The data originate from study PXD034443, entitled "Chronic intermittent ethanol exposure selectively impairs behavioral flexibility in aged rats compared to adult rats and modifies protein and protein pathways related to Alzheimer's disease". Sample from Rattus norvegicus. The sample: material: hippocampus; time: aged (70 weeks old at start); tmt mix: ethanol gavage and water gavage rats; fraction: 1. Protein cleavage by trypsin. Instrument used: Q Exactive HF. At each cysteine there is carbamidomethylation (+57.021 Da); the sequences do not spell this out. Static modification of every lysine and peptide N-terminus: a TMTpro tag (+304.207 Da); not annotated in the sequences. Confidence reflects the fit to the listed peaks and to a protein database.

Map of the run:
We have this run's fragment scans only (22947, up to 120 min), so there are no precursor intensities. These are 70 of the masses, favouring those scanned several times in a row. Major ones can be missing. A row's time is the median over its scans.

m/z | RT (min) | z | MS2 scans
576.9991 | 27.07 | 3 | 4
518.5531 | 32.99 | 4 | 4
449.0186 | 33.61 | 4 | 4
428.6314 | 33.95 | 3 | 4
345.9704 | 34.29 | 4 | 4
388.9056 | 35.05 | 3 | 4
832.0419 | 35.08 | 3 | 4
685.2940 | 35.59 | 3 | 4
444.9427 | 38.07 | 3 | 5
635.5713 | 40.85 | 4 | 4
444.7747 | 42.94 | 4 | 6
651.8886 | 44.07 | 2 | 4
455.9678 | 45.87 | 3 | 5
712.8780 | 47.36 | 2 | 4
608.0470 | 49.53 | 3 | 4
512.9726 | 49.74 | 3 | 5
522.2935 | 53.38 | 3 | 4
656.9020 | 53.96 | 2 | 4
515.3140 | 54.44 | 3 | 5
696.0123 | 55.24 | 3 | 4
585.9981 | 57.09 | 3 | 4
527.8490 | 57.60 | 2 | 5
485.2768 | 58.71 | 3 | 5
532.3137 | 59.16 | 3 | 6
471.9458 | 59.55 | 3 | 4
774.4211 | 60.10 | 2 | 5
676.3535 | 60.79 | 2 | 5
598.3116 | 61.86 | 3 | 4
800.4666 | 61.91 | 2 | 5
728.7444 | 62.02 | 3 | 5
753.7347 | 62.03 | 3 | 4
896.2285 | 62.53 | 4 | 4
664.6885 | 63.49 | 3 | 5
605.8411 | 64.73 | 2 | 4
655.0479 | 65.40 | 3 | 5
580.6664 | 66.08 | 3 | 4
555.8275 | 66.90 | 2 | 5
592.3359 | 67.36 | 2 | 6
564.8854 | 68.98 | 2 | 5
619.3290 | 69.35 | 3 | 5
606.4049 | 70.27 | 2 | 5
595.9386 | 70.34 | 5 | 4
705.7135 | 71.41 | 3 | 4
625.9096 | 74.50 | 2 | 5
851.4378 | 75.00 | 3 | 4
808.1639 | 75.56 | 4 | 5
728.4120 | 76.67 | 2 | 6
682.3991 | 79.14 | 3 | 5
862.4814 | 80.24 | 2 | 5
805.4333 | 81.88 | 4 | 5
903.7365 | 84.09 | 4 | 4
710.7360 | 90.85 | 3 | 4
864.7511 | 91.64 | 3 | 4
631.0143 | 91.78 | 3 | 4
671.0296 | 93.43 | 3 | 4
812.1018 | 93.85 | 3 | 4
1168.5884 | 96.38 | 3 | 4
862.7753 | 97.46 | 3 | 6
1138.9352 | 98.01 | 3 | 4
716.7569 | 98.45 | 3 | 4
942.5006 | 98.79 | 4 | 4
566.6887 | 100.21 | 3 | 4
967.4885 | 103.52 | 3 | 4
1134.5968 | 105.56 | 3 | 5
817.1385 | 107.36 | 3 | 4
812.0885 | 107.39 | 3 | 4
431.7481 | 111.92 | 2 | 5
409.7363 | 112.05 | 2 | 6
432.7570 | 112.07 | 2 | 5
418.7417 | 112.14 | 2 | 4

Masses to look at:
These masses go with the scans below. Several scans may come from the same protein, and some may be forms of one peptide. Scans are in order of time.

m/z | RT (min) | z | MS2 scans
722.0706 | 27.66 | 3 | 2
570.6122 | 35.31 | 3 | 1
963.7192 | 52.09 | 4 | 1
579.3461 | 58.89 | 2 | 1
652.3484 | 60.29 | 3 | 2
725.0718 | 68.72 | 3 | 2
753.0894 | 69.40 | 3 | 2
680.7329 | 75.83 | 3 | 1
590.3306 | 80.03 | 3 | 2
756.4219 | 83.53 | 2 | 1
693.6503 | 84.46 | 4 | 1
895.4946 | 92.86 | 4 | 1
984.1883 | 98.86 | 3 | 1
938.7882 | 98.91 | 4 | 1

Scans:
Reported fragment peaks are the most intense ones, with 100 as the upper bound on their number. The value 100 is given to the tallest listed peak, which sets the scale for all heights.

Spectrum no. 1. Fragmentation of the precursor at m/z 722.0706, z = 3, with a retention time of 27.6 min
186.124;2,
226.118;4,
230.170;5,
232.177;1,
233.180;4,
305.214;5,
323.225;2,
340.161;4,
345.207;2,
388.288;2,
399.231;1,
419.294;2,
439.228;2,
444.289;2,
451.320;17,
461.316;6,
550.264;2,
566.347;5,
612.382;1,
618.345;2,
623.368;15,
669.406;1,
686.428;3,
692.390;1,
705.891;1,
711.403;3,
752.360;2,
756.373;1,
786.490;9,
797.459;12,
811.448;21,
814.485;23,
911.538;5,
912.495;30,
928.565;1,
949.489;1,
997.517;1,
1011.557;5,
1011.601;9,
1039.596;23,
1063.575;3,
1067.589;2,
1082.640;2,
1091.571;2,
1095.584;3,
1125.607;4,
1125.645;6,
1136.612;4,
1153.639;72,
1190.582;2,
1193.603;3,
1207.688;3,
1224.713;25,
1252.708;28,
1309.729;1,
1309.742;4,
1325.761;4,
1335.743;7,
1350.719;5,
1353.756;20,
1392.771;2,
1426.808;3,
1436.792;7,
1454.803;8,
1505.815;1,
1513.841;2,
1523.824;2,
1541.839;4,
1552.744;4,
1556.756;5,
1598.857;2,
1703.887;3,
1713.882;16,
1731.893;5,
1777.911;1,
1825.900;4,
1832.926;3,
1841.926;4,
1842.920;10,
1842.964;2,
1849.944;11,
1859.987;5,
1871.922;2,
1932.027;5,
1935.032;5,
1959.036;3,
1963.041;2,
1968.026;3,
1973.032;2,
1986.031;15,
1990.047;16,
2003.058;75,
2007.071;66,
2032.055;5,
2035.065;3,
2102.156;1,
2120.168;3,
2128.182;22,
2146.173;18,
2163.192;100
Proposed peptide: RPAGQPQNVTTSGDK
Confidence in the match: confident
Assignments: 226.118 (internal-PAG); 305.214 (intact tag); 340.161 (internal-PQN); 399.231 (b5-NH3²⁺); 439.228 (internal-PQNV); 451.320 (y1); 461.316 (b1); 566.347 (y2); 612.382 (b3-NH3); 618.345 (b9-NH3²⁺); 623.368 (y3); 669.406 (b4-NH3); 686.428 (b4); 692.390 (y4-H2O); 786.490 (a5); 797.459 (b5-NH3); 811.448 (y5); 814.485 (b5); 911.538 (b6); 912.495 (y6); 1011.557 (y7); 1011.601 (a7); 1039.596 (b7); 1125.607 (y8); 1125.645 (a8); 1136.612 (b8-NH3); 1153.639 (b8); 1224.713 (a9); 1252.708 (b9); 1325.761 (a10); 1335.743 (b10-H2O); 1350.719 (y10); 1353.756 (b10); 1426.808 (a11); 1436.792 (b11-H2O); 1454.803 (b11); 1513.841 (a12); 1523.824 (b12-H2O); 1541.839 (b12); 1598.857 (b13); 1703.887 (y14); 1713.882 (b14)

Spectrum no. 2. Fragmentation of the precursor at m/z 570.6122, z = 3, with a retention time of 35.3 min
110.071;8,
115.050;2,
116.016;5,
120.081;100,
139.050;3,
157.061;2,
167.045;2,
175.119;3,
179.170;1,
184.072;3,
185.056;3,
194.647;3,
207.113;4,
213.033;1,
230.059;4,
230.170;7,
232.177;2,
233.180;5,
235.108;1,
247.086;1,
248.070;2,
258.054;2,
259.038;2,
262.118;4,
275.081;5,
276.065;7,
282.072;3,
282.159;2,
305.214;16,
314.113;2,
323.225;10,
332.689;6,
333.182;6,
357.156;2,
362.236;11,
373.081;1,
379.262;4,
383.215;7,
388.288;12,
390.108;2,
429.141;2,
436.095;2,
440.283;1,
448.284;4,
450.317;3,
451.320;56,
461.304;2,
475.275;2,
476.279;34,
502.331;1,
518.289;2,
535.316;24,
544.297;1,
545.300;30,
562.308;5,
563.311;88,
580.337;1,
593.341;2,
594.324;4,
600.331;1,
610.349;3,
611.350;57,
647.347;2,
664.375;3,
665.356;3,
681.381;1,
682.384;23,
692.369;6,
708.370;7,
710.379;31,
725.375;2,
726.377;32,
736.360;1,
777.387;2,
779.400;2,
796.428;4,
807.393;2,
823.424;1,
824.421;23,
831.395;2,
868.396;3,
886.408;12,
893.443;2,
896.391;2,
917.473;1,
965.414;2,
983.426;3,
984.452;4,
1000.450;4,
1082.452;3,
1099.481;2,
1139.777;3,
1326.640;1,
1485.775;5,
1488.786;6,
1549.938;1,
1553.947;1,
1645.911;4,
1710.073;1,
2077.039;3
Proposed peptide: GNSFNCDCK
Confidence in the match: confident
Assignments: 120.081 (imm. F); 207.113 (internal-SF-CO); 235.108 (internal-SF); 247.086 (internal-NC-CO); 248.070 (internal-CD-CO); 262.118 (internal-FN); 275.081 (internal-NC); 276.065 (internal-CD); 305.214 (intact tag); 362.236 (b1); 390.108 (internal-NCD); 436.095 (internal-CDC); 448.284 (a2); 451.320 (y1); 476.279 (b2); 535.316 (a3); 545.300 (b3-H2O); 563.311 (b3); 593.341 (y2-H2O); 594.324 (y2-NH3); 611.350 (y2); 682.384 (a4); 692.369 (b4-H2O); 708.370 (y3-H2O); 710.379 (b4); 726.377 (y3); 796.428 (a5); 807.393 (b5-NH3); 824.421 (b5); 868.396 (y4-H2O); 886.408 (y4); 983.426 (y5-NH3); 984.452 (b6); 1000.450 (y5); 1082.452 (b7-NH3); 1099.481 (b7)

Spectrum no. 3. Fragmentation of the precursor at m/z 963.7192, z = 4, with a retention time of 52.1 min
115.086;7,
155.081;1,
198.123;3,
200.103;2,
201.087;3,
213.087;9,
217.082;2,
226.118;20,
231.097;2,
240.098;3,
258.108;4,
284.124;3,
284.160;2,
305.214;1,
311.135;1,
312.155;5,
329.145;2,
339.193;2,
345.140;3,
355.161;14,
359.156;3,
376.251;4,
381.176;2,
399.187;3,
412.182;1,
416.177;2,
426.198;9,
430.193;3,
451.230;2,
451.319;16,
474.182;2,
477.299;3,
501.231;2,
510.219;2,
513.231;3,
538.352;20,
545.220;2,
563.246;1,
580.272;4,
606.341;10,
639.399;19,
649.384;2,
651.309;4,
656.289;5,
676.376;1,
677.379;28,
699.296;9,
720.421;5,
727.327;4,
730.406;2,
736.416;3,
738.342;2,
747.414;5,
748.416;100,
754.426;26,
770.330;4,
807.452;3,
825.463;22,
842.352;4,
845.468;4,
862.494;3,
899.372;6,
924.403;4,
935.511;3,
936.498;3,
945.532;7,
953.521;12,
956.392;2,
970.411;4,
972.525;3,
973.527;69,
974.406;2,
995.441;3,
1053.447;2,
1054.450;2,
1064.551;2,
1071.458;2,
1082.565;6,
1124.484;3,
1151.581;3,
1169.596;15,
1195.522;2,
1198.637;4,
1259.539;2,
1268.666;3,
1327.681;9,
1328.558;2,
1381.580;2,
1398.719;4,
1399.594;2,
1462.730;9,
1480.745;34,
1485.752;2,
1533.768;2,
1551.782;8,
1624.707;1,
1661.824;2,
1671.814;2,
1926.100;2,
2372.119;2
Proposed peptide: ATEAAPQPQEASGEAEATEQAPDVSEQADTSK
Confidence in the match: confident
Assignments: 198.123 (internal-PQ-CO); 200.103 (internal-QA); 201.087 (internal-EA); 213.087 (internal-PD); 217.082 (internal-SE); 226.118 (internal-PQ); 231.097 (internal-TE); 240.098 (internal-QE-H2O); 258.108 (internal-QE); 284.124 (internal-APD); 305.214 (intact tag); 311.135 (internal-QEA-H2O); 312.155 (internal-PDV); 329.145 (internal-QEA); 345.140 (internal-SEQ); 355.161 (internal-PQE); 359.156 (internal-TEQ); 376.251 (b1); 399.187 (internal-PDVS); 412.182 (internal-QAPD); 416.177 (internal-QEAS); 426.198 (internal-PQEA); 430.193 (internal-ATEQ); 451.230 (internal-PQPQ); 451.319 (y1); 477.299 (b2); 513.231 (internal-PQEAS); 538.352 (y2); 580.272 (internal-PQPQE); 606.341 (b3); 639.399 (y3); 649.384 (a4); 651.309 (internal-PQPQEA); 656.289 (internal-PDVSEQ); 677.379 (b4); 720.421 (a5); 730.406 (b5-H2O); 736.416 (y4-H2O); 748.416 (b5); 754.426 (y4); 807.452 (y5-H2O); 825.463 (y5); 845.468 (b6); 935.511 (y6-H2O); 936.498 (y6-NH3); 945.532 (a7); 953.521 (y6); 973.527 (b7); 1064.551 (y7-H2O); 1082.565 (y7); 1151.581 (y8-H2O); 1169.596 (y8); 1198.637 (b9); 1268.666 (y9); 1327.681 (b10); 1398.719 (b11); 1462.730 (y11-H2O); 1480.745 (y11); 1485.752 (b12); 1533.768 (y12-H2O); 1551.782 (y12); 1661.824 (y13-H2O); 1671.814 (b14); 2372.119 (b21)

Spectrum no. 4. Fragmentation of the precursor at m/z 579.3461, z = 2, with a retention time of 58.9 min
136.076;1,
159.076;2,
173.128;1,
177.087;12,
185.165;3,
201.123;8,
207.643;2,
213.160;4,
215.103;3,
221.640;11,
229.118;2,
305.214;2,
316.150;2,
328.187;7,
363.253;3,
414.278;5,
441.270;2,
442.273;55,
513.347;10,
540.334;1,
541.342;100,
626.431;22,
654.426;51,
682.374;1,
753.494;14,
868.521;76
Proposed peptide: HVIVDLSA
Confidence in the match: confident
Assignments: 159.076 (y2-H2O); 173.128 (internal-LS-CO); 177.087 (y2); 185.165 (internal-VI-CO); 201.123 (internal-LS); 213.160 (internal-VI); 215.103 (internal-VD); 229.118 (internal-DL); 305.214 (intact tag); 316.150 (internal-DLS); 328.187 (internal-IVD); 414.278 (a1); 441.270 (internal-IVDL); 442.273 (b1); 513.347 (a2); 541.342 (b2); 626.431 (a3); 654.426 (b3); 753.494 (b4); 868.521 (b5)

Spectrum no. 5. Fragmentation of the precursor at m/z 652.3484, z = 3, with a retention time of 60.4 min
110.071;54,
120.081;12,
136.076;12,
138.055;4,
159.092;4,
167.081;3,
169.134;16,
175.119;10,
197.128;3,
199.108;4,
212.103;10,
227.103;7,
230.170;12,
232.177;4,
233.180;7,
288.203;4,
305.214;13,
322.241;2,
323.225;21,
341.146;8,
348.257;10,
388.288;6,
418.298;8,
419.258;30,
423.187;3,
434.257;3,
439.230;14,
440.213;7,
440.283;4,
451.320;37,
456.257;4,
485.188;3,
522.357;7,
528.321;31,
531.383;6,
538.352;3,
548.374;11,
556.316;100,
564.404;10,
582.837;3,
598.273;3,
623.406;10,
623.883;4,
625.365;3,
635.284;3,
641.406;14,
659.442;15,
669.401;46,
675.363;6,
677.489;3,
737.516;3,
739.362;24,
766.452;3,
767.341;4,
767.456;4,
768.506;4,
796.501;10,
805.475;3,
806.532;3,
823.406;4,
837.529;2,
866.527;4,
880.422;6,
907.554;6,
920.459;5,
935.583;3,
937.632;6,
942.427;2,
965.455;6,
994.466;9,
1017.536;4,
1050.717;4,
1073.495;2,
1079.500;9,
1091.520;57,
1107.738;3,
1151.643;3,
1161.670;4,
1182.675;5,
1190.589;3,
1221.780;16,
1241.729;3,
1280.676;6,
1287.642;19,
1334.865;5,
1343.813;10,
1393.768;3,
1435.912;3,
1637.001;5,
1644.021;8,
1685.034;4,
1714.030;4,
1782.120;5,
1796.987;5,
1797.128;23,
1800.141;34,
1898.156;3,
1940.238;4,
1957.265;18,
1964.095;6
Proposed peptide: NHLPVPNLDPDTYR
Confidence in the match: fairly confident
Assignments: 110.071 (imm. H); 136.076 (imm. Y); 175.119 (y1); 305.214 (intact tag); 419.258 (b1); 439.230 (y3); 440.213 (y7²⁺); 528.321 (a2); 556.316 (b2); 641.406 (a3); 669.401 (b3); 766.452 (b4); 1073.495 (y9-NH3)

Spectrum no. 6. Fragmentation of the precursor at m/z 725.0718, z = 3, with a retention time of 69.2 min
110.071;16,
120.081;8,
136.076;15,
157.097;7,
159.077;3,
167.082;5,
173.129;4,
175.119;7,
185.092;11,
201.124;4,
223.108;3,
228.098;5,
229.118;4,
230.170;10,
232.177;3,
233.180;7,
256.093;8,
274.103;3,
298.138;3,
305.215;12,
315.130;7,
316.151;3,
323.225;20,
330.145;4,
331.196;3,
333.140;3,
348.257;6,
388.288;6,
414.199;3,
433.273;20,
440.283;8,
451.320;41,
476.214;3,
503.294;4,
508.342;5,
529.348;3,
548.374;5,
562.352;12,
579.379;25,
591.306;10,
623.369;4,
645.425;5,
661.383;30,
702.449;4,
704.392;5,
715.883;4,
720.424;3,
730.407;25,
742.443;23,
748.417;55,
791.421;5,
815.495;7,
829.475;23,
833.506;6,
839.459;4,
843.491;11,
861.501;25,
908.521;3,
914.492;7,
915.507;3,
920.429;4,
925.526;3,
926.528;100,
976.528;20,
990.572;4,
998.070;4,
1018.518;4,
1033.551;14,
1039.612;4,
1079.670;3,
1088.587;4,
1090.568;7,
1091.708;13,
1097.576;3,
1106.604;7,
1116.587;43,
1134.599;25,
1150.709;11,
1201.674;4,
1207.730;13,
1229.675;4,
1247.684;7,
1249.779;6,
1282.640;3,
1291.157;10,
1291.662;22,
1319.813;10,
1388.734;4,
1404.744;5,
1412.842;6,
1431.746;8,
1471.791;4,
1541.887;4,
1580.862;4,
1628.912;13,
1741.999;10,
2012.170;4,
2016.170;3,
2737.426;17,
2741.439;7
Proposed peptide: QIDSIN[Deamidated]GTLPSYQK
Confidence in the match: confident
Assignments: 136.076 (imm. Y); 157.097 (internal-PS-CO); 159.077 (internal-GT); 167.082 (internal-PS-H2O); 173.129 (internal-SI-CO); 185.092 (internal-PS); 201.124 (internal-SI); 229.118 (internal-ID); 256.093 (internal-N[Deamidated]GT-H2O); 274.103 (internal-N[Deamidated]GT); 298.138 (internal-IDS-H2O); 305.215 (intact tag); 316.151 (internal-IDS); 433.273 (b1); 451.320 (y1); 476.214 (internal-PSYQ); 562.352 (y2-NH3); 579.379 (y2); 661.383 (b3); 704.392 (y10-H2O²⁺); 720.424 (a4); 730.407 (b4-H2O); 742.443 (y3); 748.417 (b4); 829.475 (y4); 833.506 (a5); 843.491 (b5-H2O); 861.501 (b5); 908.521 (y5-H2O); 926.528 (y5); 976.528 (b6); 1033.551 (b7); 1039.612 (y6); 1106.604 (a8); 1116.587 (b8-H2O); 1134.599 (b8); 1229.675 (b9-H2O); 1247.684 (b9)

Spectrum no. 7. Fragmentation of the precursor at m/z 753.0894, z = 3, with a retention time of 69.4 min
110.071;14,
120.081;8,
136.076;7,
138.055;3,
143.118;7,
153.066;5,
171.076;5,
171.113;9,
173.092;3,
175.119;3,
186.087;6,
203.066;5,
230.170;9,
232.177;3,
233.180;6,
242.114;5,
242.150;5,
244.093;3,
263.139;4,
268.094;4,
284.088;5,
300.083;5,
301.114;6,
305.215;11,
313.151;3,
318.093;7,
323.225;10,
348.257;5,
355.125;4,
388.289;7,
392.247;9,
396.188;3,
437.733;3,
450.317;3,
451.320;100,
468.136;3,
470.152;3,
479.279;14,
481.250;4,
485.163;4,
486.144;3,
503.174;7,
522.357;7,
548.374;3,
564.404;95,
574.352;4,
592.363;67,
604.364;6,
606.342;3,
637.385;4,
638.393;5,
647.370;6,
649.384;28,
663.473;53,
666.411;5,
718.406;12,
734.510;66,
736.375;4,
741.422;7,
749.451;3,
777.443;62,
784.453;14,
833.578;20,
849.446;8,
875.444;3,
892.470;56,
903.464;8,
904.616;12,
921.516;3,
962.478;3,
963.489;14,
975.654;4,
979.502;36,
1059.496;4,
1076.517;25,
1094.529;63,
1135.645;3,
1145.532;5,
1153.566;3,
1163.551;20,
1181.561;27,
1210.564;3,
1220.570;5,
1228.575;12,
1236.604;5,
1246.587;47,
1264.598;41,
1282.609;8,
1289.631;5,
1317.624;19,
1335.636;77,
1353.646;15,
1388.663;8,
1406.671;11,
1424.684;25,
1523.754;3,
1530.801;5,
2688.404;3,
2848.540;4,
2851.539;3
Proposed peptide: SSLGQDSDSTAAVAVLK
Confidence in the match: confident
Assignments: 143.118 (internal-LG-CO); 171.113 (internal-LG); 173.092 (internal-TA); 186.087 (internal-GQ); 203.066 (internal-DS); 242.150 (internal-AAV); 244.093 (internal-QD); 300.083 (internal-DSD-H2O); 301.114 (internal-GQD); 305.215 (intact tag); 318.093 (internal-DSD); 392.247 (b1); 451.320 (y1); 479.279 (b2); 564.404 (y2); 574.352 (b3-H2O); 592.363 (b3); 649.384 (b4); 663.473 (y3); 734.510 (y4); 749.451 (a5); 777.443 (b5); 833.578 (y5); 875.444 (b6-NH3); 892.470 (b6); 904.616 (y6); 962.478 (b7-NH3); 975.654 (y7); 979.502 (b7); 1076.517 (b8-H2O); 1094.529 (b8); 1153.566 (a9); 1163.551 (b9-H2O); 1181.561 (b9); 1264.598 (b10-H2O); 1282.609 (b10); 1335.636 (b11-H2O); 1353.646 (b11); 1406.671 (b12-H2O); 1424.684 (b12); 1523.754 (b13)

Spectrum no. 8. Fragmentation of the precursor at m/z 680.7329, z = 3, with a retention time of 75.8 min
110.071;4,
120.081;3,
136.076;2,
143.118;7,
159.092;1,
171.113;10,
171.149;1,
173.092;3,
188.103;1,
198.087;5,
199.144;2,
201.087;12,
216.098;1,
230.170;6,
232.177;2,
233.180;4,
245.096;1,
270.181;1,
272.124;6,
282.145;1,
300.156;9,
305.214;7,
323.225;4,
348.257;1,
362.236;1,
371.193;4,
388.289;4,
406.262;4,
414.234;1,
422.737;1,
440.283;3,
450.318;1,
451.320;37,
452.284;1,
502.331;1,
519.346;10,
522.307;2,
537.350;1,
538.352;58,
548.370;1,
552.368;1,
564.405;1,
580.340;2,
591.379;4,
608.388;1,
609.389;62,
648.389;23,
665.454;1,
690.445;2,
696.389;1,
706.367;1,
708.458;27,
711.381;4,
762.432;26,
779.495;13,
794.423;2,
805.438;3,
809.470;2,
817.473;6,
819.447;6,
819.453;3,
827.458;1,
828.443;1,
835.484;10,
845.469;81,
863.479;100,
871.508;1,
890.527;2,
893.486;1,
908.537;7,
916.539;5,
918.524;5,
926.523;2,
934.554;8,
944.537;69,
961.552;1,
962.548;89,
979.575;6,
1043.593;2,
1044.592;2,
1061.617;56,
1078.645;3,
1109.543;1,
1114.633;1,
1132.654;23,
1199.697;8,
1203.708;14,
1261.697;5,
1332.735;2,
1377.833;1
Proposed peptide: TLENTVVAEAVASK
Confidence in the match: confident
Assignments: 143.118 (internal-VA-CO); 171.113 (internal-VA); 171.149 (internal-VV-CO); 173.092 (internal-AE-CO); 188.103 (internal-NT-CO); 198.087 (internal-NT-H2O); 199.144 (internal-VV); 201.087 (internal-AE); 216.098 (internal-NT); 270.181 (internal-VVA); 272.124 (internal-AEA); 282.145 (internal-VAE-H2O); 300.156 (internal-VAE); 305.214 (intact tag); 371.193 (internal-VAEA); 406.262 (b1); 414.234 (internal-NTVV); 451.320 (y1); 519.346 (b2); 538.352 (y2); 591.379 (y3-H2O); 609.389 (y3); 648.389 (b3); 690.445 (y4-H2O); 708.458 (y4); 762.432 (b4); 779.495 (y5); 835.484 (a5); 845.469 (b5-H2O); 863.479 (b5); 890.527 (y6-H2O); 908.537 (y6); 934.554 (a6); 944.537 (b6-H2O); 962.548 (b6); 979.575 (y7); 1044.592 (b7-NH3); 1061.617 (b7); 1078.645 (y8); 1114.633 (b8-H2O); 1132.654 (b8); 1261.697 (b9); 1332.735 (b10)

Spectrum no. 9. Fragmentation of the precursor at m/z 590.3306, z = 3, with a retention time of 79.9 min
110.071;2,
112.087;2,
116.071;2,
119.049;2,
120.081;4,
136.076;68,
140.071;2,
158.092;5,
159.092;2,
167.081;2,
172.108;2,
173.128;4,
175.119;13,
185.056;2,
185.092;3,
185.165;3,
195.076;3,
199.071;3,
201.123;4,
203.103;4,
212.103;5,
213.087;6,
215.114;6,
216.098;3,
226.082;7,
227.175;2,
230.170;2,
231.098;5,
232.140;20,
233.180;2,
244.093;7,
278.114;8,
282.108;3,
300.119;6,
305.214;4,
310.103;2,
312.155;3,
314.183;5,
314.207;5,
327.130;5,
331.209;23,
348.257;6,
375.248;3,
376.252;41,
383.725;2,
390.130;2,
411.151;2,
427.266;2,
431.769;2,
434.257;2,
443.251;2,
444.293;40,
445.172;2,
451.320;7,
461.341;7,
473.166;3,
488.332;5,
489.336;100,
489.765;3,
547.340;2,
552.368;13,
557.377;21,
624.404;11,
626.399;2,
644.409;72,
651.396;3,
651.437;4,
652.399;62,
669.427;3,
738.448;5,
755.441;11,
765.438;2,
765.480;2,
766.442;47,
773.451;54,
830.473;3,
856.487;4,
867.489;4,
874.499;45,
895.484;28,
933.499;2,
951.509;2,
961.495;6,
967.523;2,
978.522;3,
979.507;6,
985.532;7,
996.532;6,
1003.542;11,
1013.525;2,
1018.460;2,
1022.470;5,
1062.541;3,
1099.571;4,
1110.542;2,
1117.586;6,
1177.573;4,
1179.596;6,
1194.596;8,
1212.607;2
Proposed peptide: ALYNETESLLVGR
Confidence in the match: confident
Assignments: 112.087 (imm. R-NH3); 136.076 (imm. Y); 158.092 (y1-NH3); 173.128 (internal-SL-CO); 175.119 (y1); 201.123 (internal-SL); 203.103 (internal-ET-CO); 213.087 (internal-ET-H2O); 215.114 (y2-NH3); 216.098 (internal-NE-CO); 226.082 (internal-NE-H2O); 227.175 (internal-LL); 231.098 (internal-ET); 232.140 (y2); 244.093 (internal-NE); 278.114 (internal-YN); 305.214 (intact tag); 314.183 (y3-NH3); 314.207 (internal-SLL); 331.209 (y3); 348.257 (a1); 376.252 (b1); 427.266 (y4-NH3); 443.251 (internal-ESLL); 444.293 (y4); 461.341 (a2); 489.336 (b2); 557.377 (y5); 624.404 (a3); 626.399 (y6-H2O); 644.409 (y6); 652.399 (b3); 738.448 (a4); 755.441 (y7-H2O); 766.442 (b4); 773.451 (y7); 856.487 (y8-H2O); 867.489 (a5); 874.499 (y8); 895.484 (b5); 978.522 (b6-H2O); 979.507 (b6-NH3); 985.532 (y9-H2O); 996.532 (b6); 1003.542 (y9); 1099.571 (y10-H2O); 1117.586 (y10); 1194.596 (b8-H2O); 1212.607 (b8)

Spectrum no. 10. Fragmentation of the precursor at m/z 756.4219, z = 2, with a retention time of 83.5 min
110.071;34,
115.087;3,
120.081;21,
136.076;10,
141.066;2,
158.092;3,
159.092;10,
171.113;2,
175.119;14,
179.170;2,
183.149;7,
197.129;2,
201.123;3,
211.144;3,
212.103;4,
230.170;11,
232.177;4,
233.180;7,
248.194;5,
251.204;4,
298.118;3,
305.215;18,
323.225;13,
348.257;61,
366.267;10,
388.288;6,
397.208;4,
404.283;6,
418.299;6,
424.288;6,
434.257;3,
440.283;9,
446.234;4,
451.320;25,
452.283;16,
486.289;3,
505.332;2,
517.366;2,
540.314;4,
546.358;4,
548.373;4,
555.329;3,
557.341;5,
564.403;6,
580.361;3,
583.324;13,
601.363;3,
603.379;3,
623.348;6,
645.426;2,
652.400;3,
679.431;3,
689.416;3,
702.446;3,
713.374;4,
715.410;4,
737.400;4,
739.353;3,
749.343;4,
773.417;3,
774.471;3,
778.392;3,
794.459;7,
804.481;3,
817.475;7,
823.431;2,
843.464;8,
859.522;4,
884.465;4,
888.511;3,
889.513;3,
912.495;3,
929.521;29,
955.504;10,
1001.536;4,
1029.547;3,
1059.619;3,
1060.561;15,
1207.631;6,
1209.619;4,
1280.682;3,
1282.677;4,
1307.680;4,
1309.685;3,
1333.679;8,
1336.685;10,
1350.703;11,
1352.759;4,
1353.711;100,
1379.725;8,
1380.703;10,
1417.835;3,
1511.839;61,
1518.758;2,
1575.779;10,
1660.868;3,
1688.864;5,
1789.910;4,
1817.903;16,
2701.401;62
Proposed peptide: FMPGFAPLTAR
Confidence in the match: confident
Assignments: 120.081 (imm. F); 158.092 (y1-NH3); 175.119 (y1); 305.215 (intact tag); 424.288 (a1); 452.283 (b1); 540.314 (y5-NH3); 555.329 (a2); 557.341 (y5); 583.324 (b2); 737.400 (b4); 884.465 (b5); 912.495 (y9-NH3); 929.521 (y9); 955.504 (b6); 1060.561 (y10); 1511.839 (prec)

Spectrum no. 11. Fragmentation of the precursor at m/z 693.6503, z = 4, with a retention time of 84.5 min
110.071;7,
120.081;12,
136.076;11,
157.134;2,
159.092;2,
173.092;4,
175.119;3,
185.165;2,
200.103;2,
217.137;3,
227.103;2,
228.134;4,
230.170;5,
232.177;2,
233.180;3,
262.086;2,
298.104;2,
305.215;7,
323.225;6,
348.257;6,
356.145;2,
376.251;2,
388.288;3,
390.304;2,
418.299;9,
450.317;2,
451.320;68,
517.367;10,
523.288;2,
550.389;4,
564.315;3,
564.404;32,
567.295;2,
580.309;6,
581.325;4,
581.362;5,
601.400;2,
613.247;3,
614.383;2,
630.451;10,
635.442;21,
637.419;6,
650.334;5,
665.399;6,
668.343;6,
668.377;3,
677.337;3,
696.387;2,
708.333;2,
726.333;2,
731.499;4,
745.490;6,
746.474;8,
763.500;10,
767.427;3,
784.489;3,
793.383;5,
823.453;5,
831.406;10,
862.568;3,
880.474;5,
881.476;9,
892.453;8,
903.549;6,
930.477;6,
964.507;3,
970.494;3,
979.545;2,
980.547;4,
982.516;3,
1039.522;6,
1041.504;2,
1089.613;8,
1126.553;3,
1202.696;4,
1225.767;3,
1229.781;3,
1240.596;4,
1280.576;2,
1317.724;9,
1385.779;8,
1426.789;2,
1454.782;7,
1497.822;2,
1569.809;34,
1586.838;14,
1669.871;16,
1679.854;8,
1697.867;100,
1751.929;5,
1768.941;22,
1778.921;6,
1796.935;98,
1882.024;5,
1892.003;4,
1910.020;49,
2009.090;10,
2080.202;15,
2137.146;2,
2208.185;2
Proposed peptide: IVITGDADIDHDQVLVQAIK
Confidence in the match: confident
Assignments: 110.071 (imm. H); 200.103 (internal-QA); 228.134 (internal-QV); 305.215 (intact tag); 390.304 (a1); 418.299 (b1); 451.320 (y1); 517.367 (b2); 564.404 (y2); 630.451 (b3); 635.442 (y3); 731.499 (b4); 745.490 (y4-H2O); 746.474 (y4-NH3); 763.500 (y4); 862.568 (y5); 903.549 (b6); 1089.613 (b8); 1202.696 (b9); 1317.724 (b10); 1426.789 (a11); 1454.782 (b11); 1569.809 (b12); 1669.871 (a13); 1679.854 (b13-H2O); 1697.867 (b13); 1768.941 (a14); 1778.921 (b14-H2O); 1796.935 (b14); 1882.024 (a15); 1892.003 (b15-H2O); 1910.020 (b15); 2009.090 (b16); 2137.146 (b17); 2208.185 (b18)

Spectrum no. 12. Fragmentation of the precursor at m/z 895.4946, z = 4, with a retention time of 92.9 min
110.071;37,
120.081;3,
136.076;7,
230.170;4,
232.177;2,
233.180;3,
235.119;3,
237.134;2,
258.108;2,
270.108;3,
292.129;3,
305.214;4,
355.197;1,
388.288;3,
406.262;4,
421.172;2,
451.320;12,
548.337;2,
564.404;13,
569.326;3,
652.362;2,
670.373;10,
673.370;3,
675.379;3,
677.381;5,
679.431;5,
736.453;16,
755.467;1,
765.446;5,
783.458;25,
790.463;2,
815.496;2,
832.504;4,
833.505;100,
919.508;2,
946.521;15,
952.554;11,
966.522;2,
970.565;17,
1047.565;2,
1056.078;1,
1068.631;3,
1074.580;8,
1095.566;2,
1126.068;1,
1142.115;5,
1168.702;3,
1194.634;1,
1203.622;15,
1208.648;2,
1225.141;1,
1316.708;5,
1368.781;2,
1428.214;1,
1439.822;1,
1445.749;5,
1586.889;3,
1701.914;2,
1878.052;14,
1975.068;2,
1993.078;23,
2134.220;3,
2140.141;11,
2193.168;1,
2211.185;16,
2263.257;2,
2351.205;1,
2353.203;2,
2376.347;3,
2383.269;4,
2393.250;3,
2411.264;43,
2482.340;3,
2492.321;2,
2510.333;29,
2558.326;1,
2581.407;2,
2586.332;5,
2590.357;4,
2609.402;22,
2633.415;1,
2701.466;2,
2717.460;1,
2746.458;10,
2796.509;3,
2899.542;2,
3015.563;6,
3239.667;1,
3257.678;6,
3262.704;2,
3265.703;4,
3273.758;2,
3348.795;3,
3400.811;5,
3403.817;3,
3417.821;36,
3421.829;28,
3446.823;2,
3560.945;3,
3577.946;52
Proposed peptide: TYTIYQELEKDFAAEVVHPGDLK
Confidence in the match: confident
Assignments: 110.071 (imm. H); 120.081 (imm. F); 136.076 (imm. Y); 235.119 (internal-HP); 237.134 (internal-VH); 258.108 (internal-QE); 270.108 (internal-PGD); 292.129 (internal-YQ); 305.214 (intact tag); 406.262 (b1); 421.172 (internal-YQE); 451.320 (y1); 548.337 (internal-KD); 564.404 (y2); 569.326 (b2); 652.362 (b3-H2O); 670.373 (b3); 677.381 (internal-EKD); 679.431 (y3); 736.453 (y4); 755.467 (a4); 765.446 (b4-H2O); 783.458 (b4); 790.463 (internal-LEKD); 815.496 (y5-H2O); 833.505 (y5); 946.521 (b5); 952.554 (y6-H2O); 970.565 (y6); 1074.580 (b6); 1168.702 (y8); 1203.622 (b7); 1316.708 (b8); 1368.781 (y10); 1439.822 (y11); 1445.749 (b9); 1586.889 (y12); 1701.914 (y13); 1878.052 (b10); 1975.068 (b11-H2O); 1993.078 (b11); 2134.220 (y14); 2140.141 (b12); 2193.168 (b13-H2O); 2211.185 (b13); 2263.257 (y15); 2376.347 (y16); 2383.269 (a15); 2393.250 (b15-H2O); 2411.264 (b15); 2482.340 (a16); 2492.321 (b16-H2O); 2510.333 (b16); 2581.407 (a17); 2609.402 (b17); 2746.458 (b18); 2796.509 (y19); 3015.563 (b21)

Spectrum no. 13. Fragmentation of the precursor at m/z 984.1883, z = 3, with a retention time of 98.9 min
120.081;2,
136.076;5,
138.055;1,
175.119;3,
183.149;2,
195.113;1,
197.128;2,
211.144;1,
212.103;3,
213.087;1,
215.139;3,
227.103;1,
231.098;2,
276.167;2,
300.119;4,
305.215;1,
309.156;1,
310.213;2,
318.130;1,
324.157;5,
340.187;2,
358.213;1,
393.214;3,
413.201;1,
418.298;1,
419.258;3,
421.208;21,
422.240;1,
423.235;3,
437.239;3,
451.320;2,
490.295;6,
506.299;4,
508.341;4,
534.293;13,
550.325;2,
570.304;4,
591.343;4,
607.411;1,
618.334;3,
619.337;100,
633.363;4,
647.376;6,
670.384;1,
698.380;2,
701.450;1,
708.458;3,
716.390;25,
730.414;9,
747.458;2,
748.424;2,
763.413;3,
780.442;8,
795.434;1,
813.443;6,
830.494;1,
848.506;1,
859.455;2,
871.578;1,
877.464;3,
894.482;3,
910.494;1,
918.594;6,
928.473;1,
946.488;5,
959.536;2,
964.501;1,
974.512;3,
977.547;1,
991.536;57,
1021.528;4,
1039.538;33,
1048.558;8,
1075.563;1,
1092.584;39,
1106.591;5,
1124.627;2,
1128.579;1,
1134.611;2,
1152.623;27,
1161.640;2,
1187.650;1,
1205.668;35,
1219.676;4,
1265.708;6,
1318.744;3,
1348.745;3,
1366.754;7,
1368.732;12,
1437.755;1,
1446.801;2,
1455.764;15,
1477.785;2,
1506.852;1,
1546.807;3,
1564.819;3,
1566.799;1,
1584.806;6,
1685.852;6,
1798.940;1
Proposed peptide: NAEPPPELLTESYITPNPIFFTR
Confidence in the match: confident
Assignments: 120.081 (imm. F); 136.076 (imm. Y); 175.119 (y1); 183.149 (internal-PI-CO); 195.113 (internal-PP); 197.128 (internal-LT-H2O); 211.144 (internal-PI); 212.103 (internal-PN); 213.087 (internal-TE-H2O); 215.139 (internal-LT); 227.103 (internal-EP); 231.098 (internal-TE); 276.167 (y2); 300.119 (internal-TES-H2O); 305.215 (intact tag); 309.156 (internal-PNP); 318.130 (internal-TES); 324.157 (internal-EPP); 340.187 (internal-PEL); 358.213 (internal-PIF); 419.258 (b1); 421.208 (internal-EPPP); 422.240 (internal-PNPI); 423.235 (y3); 437.239 (internal-PPEL); 490.295 (b2); 534.293 (internal-PPPEL); 550.325 (internal-PPELL); 570.304 (y4); 591.343 (a3); 619.337 (b3); 647.376 (internal-PPPELL); 698.380 (b4-H2O); 716.390 (b4); 763.413 (y6-NH3); 780.442 (y6); 795.434 (b5-H2O); 813.443 (b5); 877.464 (y7-NH3); 894.482 (y7); 910.494 (b6); 974.512 (y8-NH3); 991.536 (y8); 1021.528 (b7-H2O); 1039.538 (b7); 1075.563 (y9-NH3); 1092.584 (y9); 1124.627 (a8); 1134.611 (b8-H2O); 1152.623 (b8); 1187.650 (y10-H2O); 1205.668 (y10); 1265.708 (b9); 1348.745 (b10-H2O); 1366.754 (b10); 1368.732 (y11); 1437.755 (y12-H2O); 1455.764 (y12); 1477.785 (b11-H2O); 1564.819 (b12-H2O); 1566.799 (y13-H2O); 1584.806 (y13); 1685.852 (y14); 1798.940 (y15)

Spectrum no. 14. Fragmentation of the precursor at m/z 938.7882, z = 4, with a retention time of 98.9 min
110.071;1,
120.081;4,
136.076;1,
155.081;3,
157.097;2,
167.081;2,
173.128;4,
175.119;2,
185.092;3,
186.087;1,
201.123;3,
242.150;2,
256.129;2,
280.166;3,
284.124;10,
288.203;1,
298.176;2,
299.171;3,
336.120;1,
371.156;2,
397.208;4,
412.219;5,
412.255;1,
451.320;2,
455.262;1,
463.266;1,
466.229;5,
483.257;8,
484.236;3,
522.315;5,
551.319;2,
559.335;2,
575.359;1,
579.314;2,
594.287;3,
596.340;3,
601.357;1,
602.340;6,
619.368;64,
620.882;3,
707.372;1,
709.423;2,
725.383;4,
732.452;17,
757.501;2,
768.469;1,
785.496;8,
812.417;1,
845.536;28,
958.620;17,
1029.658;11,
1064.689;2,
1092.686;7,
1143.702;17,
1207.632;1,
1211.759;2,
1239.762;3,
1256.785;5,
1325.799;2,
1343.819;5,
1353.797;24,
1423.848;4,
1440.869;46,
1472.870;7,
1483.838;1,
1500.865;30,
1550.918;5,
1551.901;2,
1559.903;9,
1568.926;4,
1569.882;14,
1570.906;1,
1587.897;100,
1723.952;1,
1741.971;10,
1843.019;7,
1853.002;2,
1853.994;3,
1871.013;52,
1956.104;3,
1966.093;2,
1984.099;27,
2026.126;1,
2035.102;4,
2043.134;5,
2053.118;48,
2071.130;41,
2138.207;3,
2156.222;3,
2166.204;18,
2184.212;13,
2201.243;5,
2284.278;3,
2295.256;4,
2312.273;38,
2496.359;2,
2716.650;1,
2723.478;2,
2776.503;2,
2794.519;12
Proposed peptide: NRPLPPLFNFSPGELSIQPSLNAILIPPHLR
Confidence in the match: confident
Assignments: 110.071 (imm. H); 120.081 (imm. F); 155.081 (internal-PG); 157.097 (internal-SP-CO); 167.081 (internal-SP-H2O); 173.128 (internal-LS-CO); 175.119 (y1); 185.092 (internal-SP); 186.087 (internal-NA); 201.123 (internal-LS); 242.150 (internal-IQ); 280.166 (internal-PSL-H2O); 284.124 (internal-PGE); 288.203 (y2); 298.176 (internal-PSL); 299.171 (internal-LNA); 371.156 (internal-SPGE); 397.208 (internal-PGEL); 412.219 (internal-PSLN); 412.255 (internal-LNAI); 455.262 (internal-PPLF); 483.257 (internal-PSLNA); 522.315 (y4); 575.359 (b2); 596.340 (internal-PSLNAI); 602.340 (y5-NH3); 619.368 (y5); 732.452 (y6); 757.501 (a4); 768.469 (b4-NH3); 785.496 (b4); 845.536 (y7); 958.620 (y8); 1029.658 (y9); 1064.689 (a7); 1092.686 (b7); 1143.702 (y10); 1211.759 (a8); 1239.762 (b8); 1256.785 (y11); 1325.799 (y12-H2O); 1343.819 (y12); 1353.797 (b9); 1423.848 (y13-NH3); 1440.869 (y13); 1472.870 (a10); 1483.838 (b10-NH3); 1500.865 (b10); 1550.918 (y14-H2O); 1551.901 (y14-NH3); 1559.903 (a11); 1568.926 (y14); 1569.882 (b11-H2O); 1587.897 (b11); 1723.952 (b13-H2O); 1741.971 (b13); 1843.019 (a14); 1853.002 (b14-H2O); 1853.994 (b14-NH3); 1871.013 (b14); 1956.104 (a15); 1966.093 (b15-H2O); 1984.099 (b15); 2043.134 (a16); 2053.118 (b16-H2O); 2071.130 (b16); 2156.222 (a17); 2166.204 (b17-H2O); 2184.212 (b17); 2284.278 (a18); 2295.256 (b18-NH3); 2312.273 (b18); 2496.359 (b20); 2723.478 (b22); 2776.503 (b23-H2O); 2794.519 (b23)

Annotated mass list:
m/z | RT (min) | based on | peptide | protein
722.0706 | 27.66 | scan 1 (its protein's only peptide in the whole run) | RPAGQPQNVTTSGDK | Arfgap1 (rests on one peptide)
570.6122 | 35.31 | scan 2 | GNSFNCDCK | Lgi1
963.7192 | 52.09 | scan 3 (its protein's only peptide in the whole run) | ATEAAPQPQEASGEAEATEQAPDVSEQADTSK | Ccar2 (rests on one peptide)
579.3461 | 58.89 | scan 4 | HVIVDLSA | Lgi1
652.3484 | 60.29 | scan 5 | NHLPVPNLDPDTYR | Suox
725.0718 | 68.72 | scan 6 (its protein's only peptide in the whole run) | QIDSIN[Deamidated]GTLPSYQK | Itsn2 (rests on one peptide)
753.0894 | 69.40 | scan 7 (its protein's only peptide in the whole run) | SSLGQDSDSTAAVAVLK | Mitd1 (rests on one peptide)
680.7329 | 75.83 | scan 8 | TLENTVVAEAVASK | Dgkh
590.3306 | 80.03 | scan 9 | ALYNETESLLVGR | Dgkh
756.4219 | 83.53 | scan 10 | FMPGFAPLTAR | Tubb3
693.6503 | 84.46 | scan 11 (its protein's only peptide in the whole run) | IVITGDADIDHDQVLVQAIK | Epb41 (rests on one peptide)
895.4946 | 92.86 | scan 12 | TYTIYQELEKDFAAEVVHPGDLK | Yars1
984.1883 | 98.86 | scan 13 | NAEPPPELLTESYITPNPIFFTR | Suox
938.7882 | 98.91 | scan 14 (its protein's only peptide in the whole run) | NRPLPPLFNFSPGELSIQPSLNAILIPPHLR | Gsk3a (rests on one peptide)

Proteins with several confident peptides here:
- Scans 2 and 4: 2 peptides of Leucine-rich glioma-inactivated protein 1 (Lgi1, Q8K4Y5). These scans cover residues 172-180 and 550-557 of its 557 residues.
- Scans 5 and 13: 2 peptides of Sulfite oxidase, mitochondrial (Suox, Q07116). These scans cover residues 196-232 of its 546 residues.
- Scans 8 and 9: 2 peptides of Diacylglycerol kinase (Dgkh, A0A8I5ZJG9). These scans cover residues 724-737 and 1241-1253 of its 1349 residues.